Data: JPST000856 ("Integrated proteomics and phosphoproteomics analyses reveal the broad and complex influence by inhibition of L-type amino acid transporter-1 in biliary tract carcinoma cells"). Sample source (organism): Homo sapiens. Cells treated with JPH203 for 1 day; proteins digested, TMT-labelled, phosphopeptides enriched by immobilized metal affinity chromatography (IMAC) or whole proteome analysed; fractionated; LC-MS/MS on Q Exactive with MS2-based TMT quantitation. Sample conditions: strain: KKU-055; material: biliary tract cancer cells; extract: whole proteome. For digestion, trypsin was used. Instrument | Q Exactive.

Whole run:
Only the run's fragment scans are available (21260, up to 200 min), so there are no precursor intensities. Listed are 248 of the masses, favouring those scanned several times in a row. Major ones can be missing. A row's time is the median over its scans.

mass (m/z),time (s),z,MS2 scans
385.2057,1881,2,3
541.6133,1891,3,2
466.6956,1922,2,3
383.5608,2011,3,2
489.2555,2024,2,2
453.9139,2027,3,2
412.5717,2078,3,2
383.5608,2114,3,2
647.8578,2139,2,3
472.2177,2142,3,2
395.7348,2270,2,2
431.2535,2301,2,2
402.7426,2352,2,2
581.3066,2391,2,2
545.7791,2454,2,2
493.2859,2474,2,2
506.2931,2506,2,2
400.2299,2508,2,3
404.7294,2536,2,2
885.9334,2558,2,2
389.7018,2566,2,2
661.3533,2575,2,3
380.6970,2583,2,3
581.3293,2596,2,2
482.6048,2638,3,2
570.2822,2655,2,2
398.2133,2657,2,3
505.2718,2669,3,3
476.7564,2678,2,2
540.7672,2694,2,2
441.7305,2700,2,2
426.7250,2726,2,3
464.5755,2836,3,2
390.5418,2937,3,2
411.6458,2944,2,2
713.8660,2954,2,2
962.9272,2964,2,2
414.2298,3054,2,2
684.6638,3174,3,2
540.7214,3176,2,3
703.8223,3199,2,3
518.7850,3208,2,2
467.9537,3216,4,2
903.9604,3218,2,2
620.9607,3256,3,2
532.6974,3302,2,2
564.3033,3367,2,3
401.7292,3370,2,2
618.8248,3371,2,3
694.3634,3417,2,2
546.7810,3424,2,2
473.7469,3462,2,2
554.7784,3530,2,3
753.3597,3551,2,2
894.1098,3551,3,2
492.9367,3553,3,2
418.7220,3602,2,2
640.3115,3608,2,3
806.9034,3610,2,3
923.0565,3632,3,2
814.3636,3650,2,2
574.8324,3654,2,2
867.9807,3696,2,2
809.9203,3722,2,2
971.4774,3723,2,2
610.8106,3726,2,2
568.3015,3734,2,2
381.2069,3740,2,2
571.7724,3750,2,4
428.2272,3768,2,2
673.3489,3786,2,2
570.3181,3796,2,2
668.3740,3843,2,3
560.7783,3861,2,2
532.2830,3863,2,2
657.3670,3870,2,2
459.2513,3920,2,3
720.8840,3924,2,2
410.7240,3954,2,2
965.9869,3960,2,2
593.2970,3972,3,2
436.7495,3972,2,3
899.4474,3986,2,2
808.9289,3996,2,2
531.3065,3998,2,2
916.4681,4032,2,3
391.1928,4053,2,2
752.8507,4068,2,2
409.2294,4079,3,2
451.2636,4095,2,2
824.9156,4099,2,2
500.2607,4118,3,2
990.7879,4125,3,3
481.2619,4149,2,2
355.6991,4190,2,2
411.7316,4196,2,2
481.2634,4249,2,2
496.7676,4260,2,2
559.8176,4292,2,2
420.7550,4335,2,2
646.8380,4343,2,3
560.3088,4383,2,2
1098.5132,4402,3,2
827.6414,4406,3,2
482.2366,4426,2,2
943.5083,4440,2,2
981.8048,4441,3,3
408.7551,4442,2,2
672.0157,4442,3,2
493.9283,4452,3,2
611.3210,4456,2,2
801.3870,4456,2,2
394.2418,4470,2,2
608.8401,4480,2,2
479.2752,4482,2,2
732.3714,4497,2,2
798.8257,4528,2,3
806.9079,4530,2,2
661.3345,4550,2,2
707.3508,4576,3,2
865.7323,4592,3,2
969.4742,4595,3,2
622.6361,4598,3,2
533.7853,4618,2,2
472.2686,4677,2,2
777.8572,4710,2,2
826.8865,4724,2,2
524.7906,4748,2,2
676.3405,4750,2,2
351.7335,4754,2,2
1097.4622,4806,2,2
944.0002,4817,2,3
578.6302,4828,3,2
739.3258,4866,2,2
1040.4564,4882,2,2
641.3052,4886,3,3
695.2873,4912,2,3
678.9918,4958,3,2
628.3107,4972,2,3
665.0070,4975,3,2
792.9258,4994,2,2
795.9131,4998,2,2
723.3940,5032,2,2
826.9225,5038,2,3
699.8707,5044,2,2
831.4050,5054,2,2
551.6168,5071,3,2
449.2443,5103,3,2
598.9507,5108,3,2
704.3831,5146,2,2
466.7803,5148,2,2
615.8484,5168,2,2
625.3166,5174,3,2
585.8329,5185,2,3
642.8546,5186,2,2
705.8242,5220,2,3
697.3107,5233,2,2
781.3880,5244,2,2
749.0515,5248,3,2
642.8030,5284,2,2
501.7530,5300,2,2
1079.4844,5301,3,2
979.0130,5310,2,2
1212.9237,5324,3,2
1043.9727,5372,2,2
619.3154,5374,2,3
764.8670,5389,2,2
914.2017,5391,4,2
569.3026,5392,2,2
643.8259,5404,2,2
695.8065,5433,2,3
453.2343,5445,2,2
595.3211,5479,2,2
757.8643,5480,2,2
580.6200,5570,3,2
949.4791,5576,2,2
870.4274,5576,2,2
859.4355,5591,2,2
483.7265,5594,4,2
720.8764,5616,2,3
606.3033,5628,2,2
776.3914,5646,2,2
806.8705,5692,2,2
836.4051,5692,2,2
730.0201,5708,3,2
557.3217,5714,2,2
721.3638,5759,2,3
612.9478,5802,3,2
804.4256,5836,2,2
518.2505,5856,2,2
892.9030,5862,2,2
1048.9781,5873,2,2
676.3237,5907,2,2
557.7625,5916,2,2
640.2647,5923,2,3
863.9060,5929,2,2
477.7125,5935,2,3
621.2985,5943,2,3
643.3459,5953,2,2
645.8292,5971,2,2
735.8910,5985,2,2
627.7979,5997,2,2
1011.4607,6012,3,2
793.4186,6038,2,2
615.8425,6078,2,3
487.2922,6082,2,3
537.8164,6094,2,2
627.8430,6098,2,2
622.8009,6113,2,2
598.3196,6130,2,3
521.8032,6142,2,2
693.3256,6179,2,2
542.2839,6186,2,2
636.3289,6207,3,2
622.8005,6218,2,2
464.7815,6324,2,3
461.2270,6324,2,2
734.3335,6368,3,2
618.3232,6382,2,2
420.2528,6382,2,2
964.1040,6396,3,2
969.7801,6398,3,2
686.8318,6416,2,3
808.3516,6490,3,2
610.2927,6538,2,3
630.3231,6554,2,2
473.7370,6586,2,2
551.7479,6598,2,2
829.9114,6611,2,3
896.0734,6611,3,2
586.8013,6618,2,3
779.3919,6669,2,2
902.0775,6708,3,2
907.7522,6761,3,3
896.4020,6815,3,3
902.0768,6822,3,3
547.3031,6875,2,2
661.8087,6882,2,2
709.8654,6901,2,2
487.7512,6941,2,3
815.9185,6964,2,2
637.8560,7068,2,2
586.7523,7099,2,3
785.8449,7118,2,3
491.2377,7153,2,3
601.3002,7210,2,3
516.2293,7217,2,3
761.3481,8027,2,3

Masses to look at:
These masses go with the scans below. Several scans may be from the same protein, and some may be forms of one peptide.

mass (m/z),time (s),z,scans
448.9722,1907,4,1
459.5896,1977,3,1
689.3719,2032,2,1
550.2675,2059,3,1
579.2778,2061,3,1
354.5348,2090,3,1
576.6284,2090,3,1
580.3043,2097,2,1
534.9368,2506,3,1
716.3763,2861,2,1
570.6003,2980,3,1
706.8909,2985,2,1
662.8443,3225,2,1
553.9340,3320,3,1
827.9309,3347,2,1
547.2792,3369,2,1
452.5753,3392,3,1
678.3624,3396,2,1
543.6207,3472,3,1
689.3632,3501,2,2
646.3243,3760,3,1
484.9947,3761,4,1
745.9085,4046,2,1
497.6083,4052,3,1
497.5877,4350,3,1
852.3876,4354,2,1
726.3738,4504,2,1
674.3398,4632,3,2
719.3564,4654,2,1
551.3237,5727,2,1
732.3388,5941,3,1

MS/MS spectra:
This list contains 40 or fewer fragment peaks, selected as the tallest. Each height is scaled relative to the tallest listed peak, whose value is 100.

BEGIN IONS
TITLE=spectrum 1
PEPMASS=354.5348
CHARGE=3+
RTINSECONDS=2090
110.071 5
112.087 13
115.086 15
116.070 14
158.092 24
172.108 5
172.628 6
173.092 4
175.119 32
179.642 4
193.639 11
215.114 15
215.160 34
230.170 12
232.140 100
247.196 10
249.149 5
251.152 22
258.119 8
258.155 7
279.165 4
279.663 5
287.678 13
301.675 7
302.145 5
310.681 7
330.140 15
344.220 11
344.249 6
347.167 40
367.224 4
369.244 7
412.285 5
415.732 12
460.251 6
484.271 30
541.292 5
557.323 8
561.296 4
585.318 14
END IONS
Peaks accounted for:
175.119 → y1
232.140 → y2
347.167 → y3
460.251 → y4
561.296 → y5
193.639 → b1 2+
251.152 → b2 2+
301.675 → b3 2+
415.732 → b5 2+
158.092 → y1-NH3
215.114 → y2-NH3
330.140 → y3-NH3
484.271 → b2-NH3
585.318 → b3-NH3
112.087 → immonium R-NH3
230.170 → whole tag
Best hit: [TMT6plex]-RDTIN[Deamidated]GR
Conf.: very strong
Lower-ranked matches: none in contention

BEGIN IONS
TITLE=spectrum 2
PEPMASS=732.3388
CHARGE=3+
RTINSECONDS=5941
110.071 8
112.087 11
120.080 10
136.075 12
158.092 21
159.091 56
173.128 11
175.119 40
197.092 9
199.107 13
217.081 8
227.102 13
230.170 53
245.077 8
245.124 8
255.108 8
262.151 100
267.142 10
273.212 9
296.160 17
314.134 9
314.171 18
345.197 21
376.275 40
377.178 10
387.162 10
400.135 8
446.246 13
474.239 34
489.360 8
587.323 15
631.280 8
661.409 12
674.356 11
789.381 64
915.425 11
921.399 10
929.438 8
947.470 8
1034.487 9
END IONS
Peaks accounted for:
175.119 → y1
262.151 → y2
377.178 → y3
267.142 → y4 2+
345.197 → b1
474.239 → b2
587.323 → b3
674.356 → b4
789.381 → b5
158.092 → y1-NH3
245.124 → y2-NH3
631.280 → y5-NH3
446.246 → a2
217.081 → ED-CO internal
245.077 → ED internal
387.162 → DDR internal
112.087 → immonium R-NH3
159.091 → immonium W
230.170 → whole tag
Best hit: [TMT6plex]-DELSDWSLAGEDDRDSR
Conf.: very strong
Lower-ranked matches: none in contention

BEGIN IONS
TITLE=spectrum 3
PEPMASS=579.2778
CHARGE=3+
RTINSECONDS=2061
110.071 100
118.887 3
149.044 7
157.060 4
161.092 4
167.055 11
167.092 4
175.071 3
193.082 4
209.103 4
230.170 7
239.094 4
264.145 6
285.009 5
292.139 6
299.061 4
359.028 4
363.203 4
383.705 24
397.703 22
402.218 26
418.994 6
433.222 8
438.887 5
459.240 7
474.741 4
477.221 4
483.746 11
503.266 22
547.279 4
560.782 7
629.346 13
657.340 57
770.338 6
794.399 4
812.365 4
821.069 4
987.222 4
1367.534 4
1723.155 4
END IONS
Peaks accounted for:
193.082 → y2
770.338 → y9
402.218 → b2
503.266 → b3
657.340 → b5
794.399 → b6
397.703 → b6 2+
433.222 → b7 2+
483.746 → b8 2+
560.782 → b10 2+
175.071 → y2-H2O
474.741 → b8-H2O 2+
629.346 → a5
209.103 → HA internal
292.139 → PGH internal
477.221 → PGHGGA internal
110.071 → immonium H
230.170 → whole tag
Best hit: [TMT6plex]-GDTPGHATPGHGGATSS
Conf.: very strong
Lower-ranked matches: none in contention

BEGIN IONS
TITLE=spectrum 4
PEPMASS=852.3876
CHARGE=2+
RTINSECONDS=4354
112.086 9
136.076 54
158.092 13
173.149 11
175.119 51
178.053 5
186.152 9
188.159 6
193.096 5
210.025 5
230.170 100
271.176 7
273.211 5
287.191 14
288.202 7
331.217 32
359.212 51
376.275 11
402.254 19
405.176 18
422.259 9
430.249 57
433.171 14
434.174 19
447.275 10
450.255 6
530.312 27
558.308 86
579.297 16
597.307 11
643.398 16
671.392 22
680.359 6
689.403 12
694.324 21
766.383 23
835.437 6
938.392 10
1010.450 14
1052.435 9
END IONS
Peaks accounted for:
175.119 → y1
288.202 → y2
766.383 → y6
1010.450 → y8
287.191 → b1
450.255 → b2
579.297 → b3
694.324 → b4
938.392 → b6
1052.435 → b7
158.092 → y1-NH3
271.176 → y2-NH3
422.259 → a2
112.086 → immonium R-NH3
136.076 → immonium Y
230.170 → whole tag
Best hit: [TMT6plex]-GYEN[Deamidated]EDNYSNIR
Conf.: very strong
Lower-ranked matches: none in contention

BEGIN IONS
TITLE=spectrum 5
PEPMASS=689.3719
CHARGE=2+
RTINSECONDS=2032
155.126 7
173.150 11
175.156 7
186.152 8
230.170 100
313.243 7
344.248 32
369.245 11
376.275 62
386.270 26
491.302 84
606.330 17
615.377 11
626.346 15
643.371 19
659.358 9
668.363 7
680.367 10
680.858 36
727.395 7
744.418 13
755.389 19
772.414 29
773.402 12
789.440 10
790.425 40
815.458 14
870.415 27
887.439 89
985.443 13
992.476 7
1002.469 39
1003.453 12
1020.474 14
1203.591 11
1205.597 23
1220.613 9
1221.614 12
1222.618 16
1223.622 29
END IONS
Peaks accounted for:
376.275 → y1
491.302 → y2
606.330 → y3
992.476 → y6
386.270 → b1
643.371 → b3
772.414 → b4
887.439 → b5
1002.469 → b6
626.346 → b3-NH3
755.389 → b4-NH3
870.415 → b5-NH3
985.443 → b6-NH3
615.377 → a3
744.418 → a4
680.367 → p-H2O 2+
680.858 → p-NH3 2+
230.170 → whole tag
Best hit: [TMT6plex]-RQEEN[Deamidated]DK[TMT6plex]
Conf.: very strong
Lower-ranked matches: none in contention

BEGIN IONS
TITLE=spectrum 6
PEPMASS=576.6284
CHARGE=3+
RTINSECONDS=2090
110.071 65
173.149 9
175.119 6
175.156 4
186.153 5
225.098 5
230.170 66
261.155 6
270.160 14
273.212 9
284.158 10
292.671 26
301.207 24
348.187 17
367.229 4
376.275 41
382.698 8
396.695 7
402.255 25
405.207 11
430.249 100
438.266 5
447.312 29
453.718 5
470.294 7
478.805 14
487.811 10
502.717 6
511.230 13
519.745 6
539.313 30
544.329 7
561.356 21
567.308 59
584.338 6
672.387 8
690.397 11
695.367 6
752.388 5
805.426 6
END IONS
Peaks accounted for:
376.275 → y1
447.312 → y2
561.356 → y3
690.397 → y4
805.426 → y5
301.207 → b1
430.249 → b2
567.308 → b3
284.158 → b3 2+
695.367 → b4
348.187 → b4 2+
405.207 → b5 2+
519.745 → b7 2+
544.329 → y3-NH3
672.387 → y4-H2O
396.695 → b5-NH3 2+
453.718 → b6-NH3 2+
511.230 → b7-NH3 2+
273.212 → a1
402.255 → a2
539.313 → a3
110.071 → immonium H
230.170 → whole tag
Best hit: [TMT6plex]-AEHQNNDENAK[TMT6plex]
Conf.: very strong
Lower-ranked matches: none in contention

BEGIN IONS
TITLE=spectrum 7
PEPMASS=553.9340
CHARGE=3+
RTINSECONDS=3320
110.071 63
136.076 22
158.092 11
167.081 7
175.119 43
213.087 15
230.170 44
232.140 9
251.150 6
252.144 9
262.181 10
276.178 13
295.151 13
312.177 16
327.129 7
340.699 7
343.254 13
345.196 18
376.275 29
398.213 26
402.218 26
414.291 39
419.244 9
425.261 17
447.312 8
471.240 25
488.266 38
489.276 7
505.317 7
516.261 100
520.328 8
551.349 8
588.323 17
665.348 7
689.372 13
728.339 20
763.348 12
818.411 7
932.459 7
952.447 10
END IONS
Peaks accounted for:
175.119 → y1
312.177 → y2
425.261 → y3
588.323 → y4
689.372 → y5
818.411 → y6
932.459 → y7
345.196 → b1
402.218 → b2
516.261 → b3
728.339 → b5
158.092 → y1-NH3
295.151 → y2-NH3
488.266 → a3
213.087 → PD internal
251.150 → LH internal
327.129 → NPD internal
110.071 → immonium H
136.076 → immonium Y
230.170 → whole tag
Best hit: [TMT6plex]-DGNPDNETYLHR
Conf.: very strong
Lower-ranked matches: none in contention

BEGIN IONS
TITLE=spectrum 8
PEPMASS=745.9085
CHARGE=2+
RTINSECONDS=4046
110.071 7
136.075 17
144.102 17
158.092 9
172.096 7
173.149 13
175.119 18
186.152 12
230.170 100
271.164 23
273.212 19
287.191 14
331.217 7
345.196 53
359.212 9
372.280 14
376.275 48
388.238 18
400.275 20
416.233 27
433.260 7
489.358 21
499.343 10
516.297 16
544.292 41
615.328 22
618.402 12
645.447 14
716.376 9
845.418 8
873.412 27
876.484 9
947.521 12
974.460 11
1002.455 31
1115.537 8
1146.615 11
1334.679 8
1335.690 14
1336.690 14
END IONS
Peaks accounted for:
376.275 → y1
489.358 → y2
618.402 → y3
876.484 → y5
947.521 → y6
1146.615 → y8
345.196 → b1
416.233 → b2
544.292 → b3
615.328 → b4
873.412 → b6
1002.455 → b7
1115.537 → b8
388.238 → a2
516.297 → a3
845.418 → a6
974.460 → a7
230.170 → whole tag
Best hit: [TMT6plex]-DAQAEEEIK[TMT6plex]
Conf.: very strong
Lower-ranked matches: none in contention

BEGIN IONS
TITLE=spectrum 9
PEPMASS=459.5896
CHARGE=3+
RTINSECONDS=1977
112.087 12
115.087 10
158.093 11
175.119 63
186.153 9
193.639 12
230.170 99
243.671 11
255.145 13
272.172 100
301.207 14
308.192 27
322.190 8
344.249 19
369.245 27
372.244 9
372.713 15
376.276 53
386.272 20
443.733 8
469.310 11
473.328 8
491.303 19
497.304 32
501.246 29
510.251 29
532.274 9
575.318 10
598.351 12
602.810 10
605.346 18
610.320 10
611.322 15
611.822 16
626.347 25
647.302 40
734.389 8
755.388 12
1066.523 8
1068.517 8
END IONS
Compared with scan 5, this peptide measures about 0.98 Da lighter. Recurring here: that scan's b1, y1 and y2. Shifted by that mass: scan 5's y3 to 605.346.
Peaks accounted for:
376.276 → y1
491.303 → y2
605.346 → y3
734.389 → y4
386.272 → b1
193.639 → b1 2+
322.190 → b3 2+
443.733 → b5 2+
501.246 → b6 2+
497.304 → b2-NH3
626.347 → b3-NH3
755.388 → b4-NH3
112.087 → immonium R-NH3
230.170 → whole tag
Best hit: [TMT6plex]-RQEENDK[TMT6plex]
Conf.: very strong
Lower-ranked matches: none in contention

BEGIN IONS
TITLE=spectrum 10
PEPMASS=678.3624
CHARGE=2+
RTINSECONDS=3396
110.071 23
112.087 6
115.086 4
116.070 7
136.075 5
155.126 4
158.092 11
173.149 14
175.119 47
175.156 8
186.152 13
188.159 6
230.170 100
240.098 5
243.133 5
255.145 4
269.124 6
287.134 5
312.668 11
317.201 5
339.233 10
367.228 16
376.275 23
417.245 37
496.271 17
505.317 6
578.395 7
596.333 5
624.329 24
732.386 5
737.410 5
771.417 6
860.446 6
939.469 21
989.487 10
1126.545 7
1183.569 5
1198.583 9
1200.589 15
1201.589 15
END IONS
Peaks accounted for:
175.119 → y1
417.245 → y3
732.386 → y6
860.446 → y7
989.487 → y8
367.228 → b1
496.271 → b2
624.329 → b3
737.410 → b4
939.469 → b6
158.092 → y1-NH3
287.134 → y2-NH3
339.233 → a1
596.333 → a3
243.133 → LE internal
110.071 → immonium H
112.087 → immonium R-NH3
230.170 → whole tag
Best hit: [TMT6plex]-HEQISDLER
Conf.: very strong
Lower-ranked matches: none in contention

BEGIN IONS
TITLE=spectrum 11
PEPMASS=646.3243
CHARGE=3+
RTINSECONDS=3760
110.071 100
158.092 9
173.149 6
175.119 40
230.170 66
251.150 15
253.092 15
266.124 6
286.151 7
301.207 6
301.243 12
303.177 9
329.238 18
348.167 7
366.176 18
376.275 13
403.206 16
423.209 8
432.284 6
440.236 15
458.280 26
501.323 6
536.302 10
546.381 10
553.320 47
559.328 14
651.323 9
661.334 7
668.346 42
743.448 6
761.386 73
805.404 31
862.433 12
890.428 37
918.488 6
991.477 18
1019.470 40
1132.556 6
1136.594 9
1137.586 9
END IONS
Peaks accounted for:
175.119 → y1
303.177 → y2
440.236 → y3
553.320 → y4
668.346 → y5
805.404 → y6
403.206 → y6 2+
918.488 → y7
329.238 → b1
458.280 → b2
559.328 → b3
761.386 → b5
890.428 → b6
1019.470 → b7
1132.556 → b8
158.092 → y1-NH3
286.151 → y2-NH3
423.209 → y3-NH3
651.323 → y5-NH3
301.243 → a1
862.433 → a6
991.477 → a7
251.150 → IH internal
253.092 → HD internal
266.124 → HQ internal
366.176 → IHD internal
110.071 → immonium H
230.170 → whole tag
Best hit: [TMT6plex]-VETSDEEIHDLHQR
Conf.: very strong
Lower-ranked matches: none in contention

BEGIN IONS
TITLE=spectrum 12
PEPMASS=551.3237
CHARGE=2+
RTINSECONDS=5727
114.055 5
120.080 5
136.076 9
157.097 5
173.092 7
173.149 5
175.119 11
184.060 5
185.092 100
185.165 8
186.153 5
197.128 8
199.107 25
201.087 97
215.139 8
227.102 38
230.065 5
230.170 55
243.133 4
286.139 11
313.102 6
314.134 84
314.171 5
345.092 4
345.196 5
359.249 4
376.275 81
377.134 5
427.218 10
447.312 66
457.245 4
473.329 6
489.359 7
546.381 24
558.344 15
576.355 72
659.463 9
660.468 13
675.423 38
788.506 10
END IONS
Peaks accounted for:
376.275 → y1
447.312 → y2
576.355 → y3
675.423 → y4
788.506 → y5
114.055 → b1
185.092 → b2
314.134 → b3
427.218 → b4
359.249 → y1-NH3
558.344 → y3-H2O
157.097 → a2
286.139 → a3
173.092 → AE-CO internal
201.087 → AE internal
215.139 → EL-CO internal
243.133 → EL internal
314.171 → AEL internal
230.170 → whole tag
Best hit: [Acetyl]-AAELVEAK[TMT6plex]
Conf.: very strong
Lower-ranked matches: none in contention

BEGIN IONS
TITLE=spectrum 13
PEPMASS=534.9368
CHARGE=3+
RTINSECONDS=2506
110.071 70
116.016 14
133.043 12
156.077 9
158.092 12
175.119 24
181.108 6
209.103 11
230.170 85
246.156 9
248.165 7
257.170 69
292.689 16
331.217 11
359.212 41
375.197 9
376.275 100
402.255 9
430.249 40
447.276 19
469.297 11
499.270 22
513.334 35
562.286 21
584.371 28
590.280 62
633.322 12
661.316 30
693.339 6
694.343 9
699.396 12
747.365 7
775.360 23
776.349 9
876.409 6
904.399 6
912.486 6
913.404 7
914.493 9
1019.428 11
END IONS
Peaks accounted for:
376.275 → y1
513.334 → y2
257.170 → y2 2+
584.371 → y3
292.689 → y3 2+
699.396 → y4
359.212 → b1
430.249 → b2
590.280 → b3
661.316 → b4
775.360 → b5
904.399 → b6
1019.428 → b7
331.217 → a1
402.255 → a2
562.286 → a3
633.322 → a4
747.365 → a5
876.409 → a6
181.108 → AH-CO internal
209.103 → AH internal
110.071 → immonium H
133.043 → immonium C(cam)
230.170 → whole tag
Best hit: [TMT6plex]-EAC[Carbamidomethyl]ANEN[Deamidated]AHK[TMT6plex]
Conf.: very strong
Lower-ranked matches: none in contention

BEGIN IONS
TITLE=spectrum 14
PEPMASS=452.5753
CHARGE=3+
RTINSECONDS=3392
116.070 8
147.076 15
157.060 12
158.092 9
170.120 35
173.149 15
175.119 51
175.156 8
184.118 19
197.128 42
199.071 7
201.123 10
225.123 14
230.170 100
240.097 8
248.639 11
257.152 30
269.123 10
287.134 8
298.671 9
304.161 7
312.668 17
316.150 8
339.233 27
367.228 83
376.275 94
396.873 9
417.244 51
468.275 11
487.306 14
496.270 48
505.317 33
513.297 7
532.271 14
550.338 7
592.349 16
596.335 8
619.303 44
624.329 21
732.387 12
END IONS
Same neutral mass as scan 10, at another charge and at about the same time. The peaks in common include that scan's b1, b2, b3, y1, y3 and y6.
Peaks accounted for:
175.119 → y1
304.161 → y2
417.244 → y3
532.271 → y4
619.303 → y5
732.387 → y6
367.228 → b1
184.118 → b1 2+
496.270 → b2
248.639 → b2 2+
624.329 → b3
312.668 → b3 2+
158.092 → y1-NH3
287.134 → y2-NH3
339.233 → a1
468.275 → a2
596.335 → a3
201.123 → IS internal
316.150 → ISD internal
230.170 → whole tag
Best hit: [TMT6plex]-HEQISDLER
Conf.: very strong
Lower-ranked matches: none in contention

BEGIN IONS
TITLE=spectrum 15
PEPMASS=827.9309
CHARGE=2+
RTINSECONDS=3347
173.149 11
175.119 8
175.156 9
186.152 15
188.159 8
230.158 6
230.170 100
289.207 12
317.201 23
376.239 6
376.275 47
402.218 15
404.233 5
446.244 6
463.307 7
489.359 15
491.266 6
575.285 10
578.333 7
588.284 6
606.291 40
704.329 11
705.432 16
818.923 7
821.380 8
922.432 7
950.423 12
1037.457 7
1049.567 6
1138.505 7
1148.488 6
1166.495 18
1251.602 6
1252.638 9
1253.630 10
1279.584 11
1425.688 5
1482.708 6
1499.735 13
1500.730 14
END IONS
Peaks accounted for:
376.275 → y1
489.359 → y2
705.432 → y4
1049.567 → y7
317.201 → b1
404.233 → b2
491.266 → b3
606.291 → b4
821.380 → b6
950.423 → b7
1037.457 → b8
1166.495 → b9
1279.584 → b10
588.284 → b4-H2O
1148.488 → b9-H2O
289.207 → a1
376.239 → a2
922.432 → a7
1138.505 → a9
818.923 → p-H2O 2+
230.170 → whole tag
Best hit: [TMT6plex]-SSSDTNESEIK[TMT6plex]
Conf.: very strong
Lower-ranked matches: none in contention

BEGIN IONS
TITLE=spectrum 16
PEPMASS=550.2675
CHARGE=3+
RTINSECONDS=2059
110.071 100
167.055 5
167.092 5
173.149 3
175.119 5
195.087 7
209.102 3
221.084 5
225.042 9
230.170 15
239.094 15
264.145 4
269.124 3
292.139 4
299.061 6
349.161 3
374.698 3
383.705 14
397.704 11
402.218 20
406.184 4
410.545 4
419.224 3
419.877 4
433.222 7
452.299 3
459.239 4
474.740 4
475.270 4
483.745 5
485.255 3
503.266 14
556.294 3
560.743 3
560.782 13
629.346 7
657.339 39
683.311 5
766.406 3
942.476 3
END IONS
Against scan 3, the neutral mass is about 87.03 Da lighter. Recurring here: that scan's b2, b3, b5, b6 2+, b7 2+, b8 2+ and b10 2+. Moved by the same mass: that scan's y9 to 683.311 (y8 here).
Peaks accounted for:
683.311 → y8
402.218 → b2
503.266 → b3
657.339 → b5
397.704 → b6 2+
433.222 → b7 2+
483.745 → b8 2+
560.782 → b10 2+
485.255 → b3-H2O
474.740 → b8-H2O 2+
475.270 → a3
629.346 → a5
167.092 → GH-CO internal
195.087 → GH internal
209.102 → HA internal
292.139 → PGH internal
349.161 → PGHG internal
406.184 → PGHGG internal
110.071 → immonium H
230.170 → whole tag
Best hit: [TMT6plex]-GDTPGHATPGHGGATS
Conf.: strong
Lower-ranked matches: none in contention

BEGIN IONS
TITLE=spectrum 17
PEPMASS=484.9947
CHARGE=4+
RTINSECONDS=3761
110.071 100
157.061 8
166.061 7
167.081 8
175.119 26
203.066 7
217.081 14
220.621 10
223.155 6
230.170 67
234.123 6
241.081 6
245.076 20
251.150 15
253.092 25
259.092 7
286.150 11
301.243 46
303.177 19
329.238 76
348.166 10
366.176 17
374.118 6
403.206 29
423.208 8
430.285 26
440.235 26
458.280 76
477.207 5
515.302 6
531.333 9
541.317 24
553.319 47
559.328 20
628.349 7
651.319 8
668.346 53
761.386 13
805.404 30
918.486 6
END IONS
The same neutral mass as scan 11, in a different charge state and at about the same time. Recurring here: that scan's y1, y2, y3, y4, y5, y6, y6 2+ and y7.
Peaks accounted for:
175.119 → y1
303.177 → y2
440.235 → y3
220.621 → y3 2+
553.319 → y4
668.346 → y5
805.404 → y6
403.206 → y6 2+
918.486 → y7
329.238 → b1
458.280 → b2
559.328 → b3
761.386 → b5
286.150 → y2-NH3
423.208 → y3-NH3
651.319 → y5-NH3
541.317 → b3-H2O
628.349 → b4-H2O
301.243 → a1
430.285 → a2
531.333 → a3
203.066 → SD internal
217.081 → DE-CO internal
223.155 → IH-CO internal
241.081 → EE-H2O internal
245.076 → DE internal
251.150 → IH internal
253.092 → HD internal
259.092 → EE internal
366.176 → IHD internal
374.118 → DEE internal
110.071 → immonium H
230.170 → whole tag
Best hit: [TMT6plex]-VETSDEEIHDLHQR
Conf.: very strong
Lower-ranked matches: none in contention

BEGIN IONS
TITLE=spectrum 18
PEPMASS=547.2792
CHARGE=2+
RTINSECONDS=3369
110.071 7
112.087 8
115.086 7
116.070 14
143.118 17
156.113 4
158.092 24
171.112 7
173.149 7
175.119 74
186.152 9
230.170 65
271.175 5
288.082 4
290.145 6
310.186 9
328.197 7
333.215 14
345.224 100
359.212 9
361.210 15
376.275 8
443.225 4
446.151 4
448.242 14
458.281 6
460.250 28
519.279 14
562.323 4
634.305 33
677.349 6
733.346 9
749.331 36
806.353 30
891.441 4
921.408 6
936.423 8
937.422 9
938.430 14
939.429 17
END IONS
Peaks accounted for:
175.119 → y1
345.224 → y3
460.250 → y4
733.346 → y7
361.210 → b1
448.242 → b2
519.279 → b3
634.305 → b4
749.331 → b5
806.353 → b6
158.092 → y1-NH3
271.175 → y2-NH3
328.197 → y3-NH3
443.225 → y4-NH3
333.215 → a1
143.118 → GI-CO internal
171.112 → GI internal
288.082 → DDG internal
112.087 → immonium R-NH3
230.170 → whole tag
Best hit: [TMT6plex]-MSADDGIR
Conf.: very strong
Lower-ranked matches: none in contention

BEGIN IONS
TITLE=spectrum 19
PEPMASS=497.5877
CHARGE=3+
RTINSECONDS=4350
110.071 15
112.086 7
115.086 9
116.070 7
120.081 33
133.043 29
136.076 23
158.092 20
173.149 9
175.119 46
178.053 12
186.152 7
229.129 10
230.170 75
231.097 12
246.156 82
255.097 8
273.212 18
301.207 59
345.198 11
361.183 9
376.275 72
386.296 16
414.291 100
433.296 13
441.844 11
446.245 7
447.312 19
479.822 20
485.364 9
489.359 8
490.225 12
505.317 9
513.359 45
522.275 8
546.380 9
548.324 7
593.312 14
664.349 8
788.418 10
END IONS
Peaks accounted for:
175.119 → y1
246.156 → y2
361.183 → y3
490.225 → y4
301.207 → b1
414.291 → b2
513.359 → b3
788.418 → b5
158.092 → y1-NH3
229.129 → y2-NH3
273.212 → a1
386.296 → a2
485.364 → a3
112.086 → immonium R-NH3
133.043 → immonium C(cam)
230.170 → whole tag
Best hit: [TMT6plex]-ALVC[Carbamidomethyl]DNVEDAR
Conf.: very strong
Lower-ranked matches: none in contention

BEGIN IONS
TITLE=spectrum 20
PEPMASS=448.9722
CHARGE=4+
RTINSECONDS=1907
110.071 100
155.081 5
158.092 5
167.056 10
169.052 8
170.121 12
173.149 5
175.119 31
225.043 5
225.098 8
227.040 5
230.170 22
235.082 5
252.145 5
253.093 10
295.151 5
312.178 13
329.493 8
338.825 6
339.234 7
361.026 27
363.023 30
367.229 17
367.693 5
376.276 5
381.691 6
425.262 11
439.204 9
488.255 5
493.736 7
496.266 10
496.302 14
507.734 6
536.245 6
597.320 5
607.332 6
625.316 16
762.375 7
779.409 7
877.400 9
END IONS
Peaks accounted for:
175.119 → y1
312.178 → y2
425.262 → y3
496.302 → y4
779.409 → y7
367.229 → b1
496.266 → b2
625.316 → b3
762.375 → b4
381.691 → b4 2+
877.400 → b5
439.204 → b5 2+
507.734 → b6 2+
338.825 → b6 3+
536.245 → b7 2+
158.092 → y1-NH3
295.151 → y2-NH3
607.332 → y5-H2O
339.234 → a1
597.320 → a3
155.081 → GP internal
225.098 → HD-CO internal
253.093 → HD internal
110.071 → immonium H
230.170 → whole tag
Best hit: [TMT6plex]-HEEHDHGPEALHR
Conf.: very strong
Lower-ranked matches: none in contention

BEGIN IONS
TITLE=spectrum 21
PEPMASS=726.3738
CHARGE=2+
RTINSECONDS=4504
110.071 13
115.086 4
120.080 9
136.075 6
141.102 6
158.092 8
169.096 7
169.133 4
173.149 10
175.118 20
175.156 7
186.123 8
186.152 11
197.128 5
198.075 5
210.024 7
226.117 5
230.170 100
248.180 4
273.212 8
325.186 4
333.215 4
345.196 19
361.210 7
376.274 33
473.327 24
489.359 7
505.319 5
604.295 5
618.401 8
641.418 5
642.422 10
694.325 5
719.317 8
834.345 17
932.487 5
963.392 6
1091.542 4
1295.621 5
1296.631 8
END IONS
Peaks accounted for:
376.274 → y1
489.359 → y2
618.401 → y3
1091.542 → y8
361.210 → b1
604.295 → b4
719.317 → b5
834.345 → b6
963.392 → b7
333.215 → a1
230.170 → whole tag
Best hit: [TMT6plex]-MGGEDDELK[TMT6plex]
Conf.: very strong
Lower-ranked matches: none in contention

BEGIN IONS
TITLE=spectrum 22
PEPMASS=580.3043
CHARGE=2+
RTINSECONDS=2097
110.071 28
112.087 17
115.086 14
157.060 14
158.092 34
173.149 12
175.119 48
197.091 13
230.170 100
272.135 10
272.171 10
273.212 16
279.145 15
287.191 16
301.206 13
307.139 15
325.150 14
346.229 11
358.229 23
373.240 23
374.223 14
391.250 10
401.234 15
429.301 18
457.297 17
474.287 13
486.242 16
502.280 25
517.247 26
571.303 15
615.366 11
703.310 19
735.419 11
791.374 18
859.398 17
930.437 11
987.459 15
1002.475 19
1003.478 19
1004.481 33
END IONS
Peaks accounted for:
175.119 → y1
517.247 → y7
703.310 → y9
859.398 → y11
301.206 → b1
358.229 → b2
457.297 → b3
158.092 → y1-NH3
272.135 → y3-NH3
273.212 → a1
429.301 → a3
571.303 → p-H2O 2+
112.087 → immonium R-NH3
230.170 → whole tag
Best hit: [TMT6plex]-AGVGEGGGGGGR
Conf.: strong
Lower-ranked matches: none in contention

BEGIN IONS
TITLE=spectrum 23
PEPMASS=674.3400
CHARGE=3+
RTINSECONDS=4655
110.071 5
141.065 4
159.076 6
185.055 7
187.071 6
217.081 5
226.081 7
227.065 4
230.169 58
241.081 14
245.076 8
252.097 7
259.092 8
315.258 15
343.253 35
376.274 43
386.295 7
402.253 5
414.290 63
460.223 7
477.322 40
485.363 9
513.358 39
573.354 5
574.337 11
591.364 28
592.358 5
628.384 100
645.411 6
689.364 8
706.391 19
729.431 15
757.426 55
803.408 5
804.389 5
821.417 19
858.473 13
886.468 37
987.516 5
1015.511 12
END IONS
Peaks accounted for:
376.274 → y1
477.322 → y2
591.364 → y3
706.391 → y4
821.417 → y5
343.253 → b1
414.290 → b2
513.358 → b3
628.384 → b4
757.426 → b5
886.468 → b6
1015.511 → b7
573.354 → y3-H2O
574.337 → y3-NH3
689.364 → y4-NH3
803.408 → y5-H2O
804.389 → y5-NH3
315.258 → a1
386.295 → a2
485.363 → a3
729.431 → a5
858.473 → a6
987.516 → a7
159.076 → AD-CO internal
187.071 → AD internal
217.081 → DE-CO internal
227.065 → DE-H2O internal
241.081 → EE-H2O internal
245.076 → DE internal
259.092 → EE internal
230.169 → whole tag
Best hit: [TMT6plex]-LAVDEEENADN[Deamidated]NTK[TMT6plex]
Conf.: strong
Lower-ranked matches: none in contention

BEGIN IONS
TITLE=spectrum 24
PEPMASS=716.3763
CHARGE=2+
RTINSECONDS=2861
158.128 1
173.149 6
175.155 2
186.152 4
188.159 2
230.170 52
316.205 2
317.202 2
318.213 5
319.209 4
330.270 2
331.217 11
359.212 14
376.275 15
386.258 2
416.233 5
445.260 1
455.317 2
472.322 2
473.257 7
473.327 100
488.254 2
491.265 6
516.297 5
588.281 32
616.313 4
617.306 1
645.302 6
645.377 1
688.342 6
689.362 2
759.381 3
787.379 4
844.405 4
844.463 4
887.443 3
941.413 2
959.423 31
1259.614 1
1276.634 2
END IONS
Peaks accounted for:
376.275 → y1
473.327 → y2
645.377 → y4
844.463 → y7
359.212 → b1
416.233 → b2
473.257 → b3
588.281 → b4
645.302 → b5
787.379 → b7
844.405 → b8
959.423 → b9
455.317 → y2-H2O
941.413 → b9-H2O
331.217 → a1
445.260 → a3
617.306 → a5
759.381 → a7
230.170 → whole tag
Best hit: [TMT6plex]-EGGDGAAGDPK[TMT6plex]
Conf.: very strong
Lower-ranked matches: none in contention

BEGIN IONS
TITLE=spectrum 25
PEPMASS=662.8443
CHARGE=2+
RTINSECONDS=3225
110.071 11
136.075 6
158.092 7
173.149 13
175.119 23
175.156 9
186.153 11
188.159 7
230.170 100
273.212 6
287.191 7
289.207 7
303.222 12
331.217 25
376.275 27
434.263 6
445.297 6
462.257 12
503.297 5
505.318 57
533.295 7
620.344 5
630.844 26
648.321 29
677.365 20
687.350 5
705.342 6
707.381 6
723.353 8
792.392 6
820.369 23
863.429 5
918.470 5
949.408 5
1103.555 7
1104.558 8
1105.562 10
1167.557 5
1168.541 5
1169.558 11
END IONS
Peaks accounted for:
376.275 → y1
505.318 → y2
620.344 → y3
677.365 → y4
792.392 → y5
863.429 → y6
331.217 → b1
462.257 → b2
533.295 → b3
648.321 → b4
705.342 → b5
820.369 → b6
949.408 → b7
303.222 → a1
434.263 → a2
230.170 → whole tag
Best hit: [TMT6plex]-TMADGN[Deamidated]EK[TMT6plex]
Conf.: very strong
Lower-ranked matches: none in contention

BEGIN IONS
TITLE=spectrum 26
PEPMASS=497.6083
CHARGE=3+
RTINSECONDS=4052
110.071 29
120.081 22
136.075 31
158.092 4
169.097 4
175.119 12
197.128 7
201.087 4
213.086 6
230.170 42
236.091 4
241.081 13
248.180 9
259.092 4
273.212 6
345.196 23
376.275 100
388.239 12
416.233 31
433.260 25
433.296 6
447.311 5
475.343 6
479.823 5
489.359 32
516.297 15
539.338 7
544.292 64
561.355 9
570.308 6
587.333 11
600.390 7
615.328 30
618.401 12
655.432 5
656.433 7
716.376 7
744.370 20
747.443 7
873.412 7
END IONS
Same neutral mass as scan 8, in a different charge state and at about the same time. The peaks in common include that scan's b1, b2, b3, b4, b6, y1, y2 and y3.
Peaks accounted for:
376.275 → y1
489.359 → y2
618.401 → y3
747.443 → y4
345.196 → b1
416.233 → b2
544.292 → b3
615.328 → b4
744.370 → b5
873.412 → b6
600.390 → y3-H2O
388.239 → a2
516.297 → a3
587.333 → a4
716.376 → a5
201.087 → AE internal
241.081 → EE-H2O internal
259.092 → EE internal
230.170 → whole tag
Best hit: [TMT6plex]-DAQAEEEIK[TMT6plex]
Conf.: very strong
Lower-ranked matches: none in contention

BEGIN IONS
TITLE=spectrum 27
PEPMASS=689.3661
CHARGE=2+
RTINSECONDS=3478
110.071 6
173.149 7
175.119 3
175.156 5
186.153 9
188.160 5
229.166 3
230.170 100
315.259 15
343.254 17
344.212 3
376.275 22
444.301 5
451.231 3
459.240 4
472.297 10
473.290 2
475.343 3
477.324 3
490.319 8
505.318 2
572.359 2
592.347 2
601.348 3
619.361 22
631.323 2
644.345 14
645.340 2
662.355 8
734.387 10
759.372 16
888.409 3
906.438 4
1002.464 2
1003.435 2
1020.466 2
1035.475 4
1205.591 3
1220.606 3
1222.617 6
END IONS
Peaks accounted for:
376.275 → y1
490.319 → y2
619.361 → y3
734.387 → y4
906.438 → y6
1035.475 → y7
343.254 → b1
472.297 → b2
644.345 → b4
759.372 → b5
888.409 → b6
1002.464 → b7
473.290 → y2-NH3
601.348 → y3-H2O
315.259 → a1
444.301 → a2
230.170 → whole tag
Best hit: [TMT6plex]-IEGDN[Deamidated]ENK[TMT6plex]
Conf.: very strong
Lower-ranked matches: none in contention

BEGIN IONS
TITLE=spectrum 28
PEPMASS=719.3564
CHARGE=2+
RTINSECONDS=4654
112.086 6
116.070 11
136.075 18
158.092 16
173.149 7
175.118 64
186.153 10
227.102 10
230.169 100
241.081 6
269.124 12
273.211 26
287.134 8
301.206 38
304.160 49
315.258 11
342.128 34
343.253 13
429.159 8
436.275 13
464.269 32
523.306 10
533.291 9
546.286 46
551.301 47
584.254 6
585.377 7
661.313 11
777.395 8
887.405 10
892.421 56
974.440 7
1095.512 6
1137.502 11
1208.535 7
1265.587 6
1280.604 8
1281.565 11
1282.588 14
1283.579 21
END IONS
Peaks accounted for:
175.118 → y1
304.160 → y2
546.286 → y4
661.313 → y5
887.405 → y7
974.440 → y8
1137.502 → y9
301.206 → b1
464.269 → b2
551.301 → b3
777.395 → b5
892.421 → b6
158.092 → y1-NH3
287.134 → y2-NH3
533.291 → b3-H2O
273.211 → a1
436.275 → a2
523.306 → a3
227.102 → PE internal
342.128 → PED internal
429.159 → SPED internal
584.254 → PEDLE internal
112.086 → immonium R-NH3
136.075 → immonium Y
230.169 → whole tag
Best hit: [TMT6plex]-AYSPEDLEER
Conf.: very strong
Lower-ranked matches: none in contention

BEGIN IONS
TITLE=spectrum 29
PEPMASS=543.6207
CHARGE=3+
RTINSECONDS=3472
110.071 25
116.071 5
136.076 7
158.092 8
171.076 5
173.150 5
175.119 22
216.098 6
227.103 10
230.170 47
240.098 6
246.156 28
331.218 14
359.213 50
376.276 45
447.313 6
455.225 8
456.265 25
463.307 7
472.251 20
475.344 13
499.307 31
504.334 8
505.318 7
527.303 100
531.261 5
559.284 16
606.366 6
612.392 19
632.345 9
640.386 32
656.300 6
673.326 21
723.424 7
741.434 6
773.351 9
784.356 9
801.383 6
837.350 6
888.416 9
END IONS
Peaks accounted for:
175.119 → y1
246.156 → y2
472.251 → y4
559.284 → y5
673.326 → y6
801.383 → y7
888.416 → y8
359.213 → b1
456.265 → b2
527.303 → b3
640.386 → b4
741.434 → b5
158.092 → y1-NH3
455.225 → y4-NH3
656.300 → y6-NH3
784.356 → y7-NH3
723.424 → b5-H2O
331.218 → a1
499.307 → a3
612.392 → a4
216.098 → SQ internal
227.103 → PE internal
230.170 → whole tag
Best hit: [TMT6plex]-EPAITSQNSPEAR
Conf.: very strong
Lower-ranked matches: none in contention

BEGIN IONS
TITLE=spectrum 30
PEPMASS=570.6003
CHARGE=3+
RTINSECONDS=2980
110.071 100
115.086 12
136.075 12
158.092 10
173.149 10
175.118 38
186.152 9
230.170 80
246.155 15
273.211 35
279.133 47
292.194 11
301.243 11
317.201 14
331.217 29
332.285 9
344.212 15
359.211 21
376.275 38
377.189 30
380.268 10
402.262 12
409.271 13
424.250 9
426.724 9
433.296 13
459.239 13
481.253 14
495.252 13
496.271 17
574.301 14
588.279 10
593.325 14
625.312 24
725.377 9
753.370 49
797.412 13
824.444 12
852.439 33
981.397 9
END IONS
Peaks accounted for:
279.133 → y2
359.211 → b1
496.271 → b2
625.312 → b3
753.370 → b4
377.189 → b4 2+
852.439 → b5
426.724 → b5 2+
495.252 → b6 2+
331.217 → a1
725.377 → a4
824.444 → a5
110.071 → immonium H
136.075 → immonium Y
230.170 → whole tag
Best hit: [TMT6plex]-EHEQVHC[Carbamidomethyl]GPQPY
Conf.: very strong
Lower-ranked matches: none in contention

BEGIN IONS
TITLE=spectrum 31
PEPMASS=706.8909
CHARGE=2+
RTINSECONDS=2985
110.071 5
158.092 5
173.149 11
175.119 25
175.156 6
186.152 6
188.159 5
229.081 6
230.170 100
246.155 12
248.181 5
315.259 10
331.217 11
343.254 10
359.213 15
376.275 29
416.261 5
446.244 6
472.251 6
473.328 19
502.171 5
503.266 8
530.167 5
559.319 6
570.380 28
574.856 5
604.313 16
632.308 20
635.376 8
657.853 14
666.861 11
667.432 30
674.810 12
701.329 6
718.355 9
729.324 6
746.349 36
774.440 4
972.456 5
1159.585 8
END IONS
Peaks accounted for:
376.275 → y1
473.328 → y2
570.380 → y3
667.432 → y4
359.213 → b1
446.244 → b2
503.266 → b3
632.308 → b4
746.349 → b5
729.324 → b5-NH3
331.217 → a1
604.313 → a4
718.355 → a5
230.170 → whole tag
Best hit: [TMT6plex]-ESGENPPPK[TMT6plex]
Conf.: very strong
Lower-ranked matches: none in contention

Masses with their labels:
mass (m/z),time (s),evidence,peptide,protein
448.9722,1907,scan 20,[TMT6plex]-HEEHDHGPEALHR,SLC39A10
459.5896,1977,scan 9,[TMT6plex]-RQEENDK[TMT6plex],SPTAN1
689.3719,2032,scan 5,[TMT6plex]-RQEEN[Deamidated]DK[TMT6plex],SPTAN1
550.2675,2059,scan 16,[TMT6plex]-GDTPGHATPGHGGATS,SF3B1
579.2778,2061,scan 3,[TMT6plex]-GDTPGHATPGHGGATSS,SF3B1
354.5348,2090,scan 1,[TMT6plex]-RDTIN[Deamidated]GR,SPTAN1
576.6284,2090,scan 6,[TMT6plex]-AEHQNNDENAK[TMT6plex],RLF
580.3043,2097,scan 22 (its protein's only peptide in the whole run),[TMT6plex]-AGVGEGGGGGGR,PLCL2 (rests on one peptide)
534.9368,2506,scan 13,[TMT6plex]-EAC[Carbamidomethyl]ANEN[Deamidated]AHK[TMT6plex],FXR1
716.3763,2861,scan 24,[TMT6plex]-EGGDGAAGDPK[TMT6plex],PDAP1
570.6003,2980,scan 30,[TMT6plex]-EHEQVHC[Carbamidomethyl]GPQPY,RLF
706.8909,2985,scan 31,[TMT6plex]-ESGENPPPK[TMT6plex],KIF4A
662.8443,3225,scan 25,[TMT6plex]-TMADGN[Deamidated]EK[TMT6plex],YWHAH
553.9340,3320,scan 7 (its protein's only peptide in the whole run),[TMT6plex]-DGNPDNETYLHR,DDX19A (or a close relative) (rests on one peptide)
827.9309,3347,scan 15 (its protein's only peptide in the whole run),[TMT6plex]-SSSDTNESEIK[TMT6plex],RRM2B (rests on one peptide)
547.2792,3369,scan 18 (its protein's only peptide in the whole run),[TMT6plex]-MSADDGIR,SNTB2 (rests on one peptide)
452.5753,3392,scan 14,[TMT6plex]-HEQISDLER,TPP2
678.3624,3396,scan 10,[TMT6plex]-HEQISDLER,TPP2
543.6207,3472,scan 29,[TMT6plex]-EPAITSQNSPEAR,TCEA1
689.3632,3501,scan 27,[TMT6plex]-IEGDN[Deamidated]ENK[TMT6plex],FXR1
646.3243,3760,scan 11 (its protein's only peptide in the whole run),[TMT6plex]-VETSDEEIHDLHQR,EPHX1 (rests on one peptide)
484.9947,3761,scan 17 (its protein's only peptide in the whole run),[TMT6plex]-VETSDEEIHDLHQR,EPHX1 (rests on one peptide)
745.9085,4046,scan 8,[TMT6plex]-DAQAEEEIK[TMT6plex],SMC1A
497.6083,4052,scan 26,[TMT6plex]-DAQAEEEIK[TMT6plex],SMC1A
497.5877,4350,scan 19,[TMT6plex]-ALVC[Carbamidomethyl]DNVEDAR,SMC1A
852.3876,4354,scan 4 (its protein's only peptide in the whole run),[TMT6plex]-GYEN[Deamidated]EDNYSNIR,MTMR6 (rests on one peptide)
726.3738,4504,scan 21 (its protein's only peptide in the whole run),[TMT6plex]-MGGEDDELK[TMT6plex],PPP1R8 (rests on one peptide)
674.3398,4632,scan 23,[TMT6plex]-LAVDEEENADN[Deamidated]NTK[TMT6plex],TFRC
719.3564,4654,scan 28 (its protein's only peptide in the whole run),[TMT6plex]-AYSPEDLEER,GEMIN6 (rests on one peptide)
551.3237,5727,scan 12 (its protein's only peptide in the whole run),[Acetyl]-AAELVEAK[TMT6plex],PIAS4 (rests on one peptide)
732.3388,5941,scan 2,[TMT6plex]-DELSDWSLAGEDDRDSR,FXR1

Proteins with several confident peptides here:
- Scans 1, 5 and 9: 2 peptides of Spectrin alpha chain, non-erythrocytic 1 (SPTAN1, Q13813). These scans cover residues 1739-1745 and 2199-2205 of its 2472 residues.
- Scans 2, 13 and 27: 3 peptides of RNA-binding protein FXR1 (FXR1, P51114). These scans cover residues 139-148, 318-325 and 417-433 of its 621 residues.
- Scans 3 and 16: 2 peptides of Splicing factor 3B subunit 1 (SF3B1, O75533). These scans cover residues 271-287 of its 1304 residues.
- Scans 6 and 30: 2 peptides of Zinc finger protein Rlf (RLF, Q13129). These scans cover residues 694-704 and 731-742 of its 1914 residues.
- Scans 8, 19 and 26: 2 peptides of Structural maintenance of chromosomes protein 1A (SMC1A, Q14683). These scans cover residues 616-626 and 992-1000 of its 1233 residues.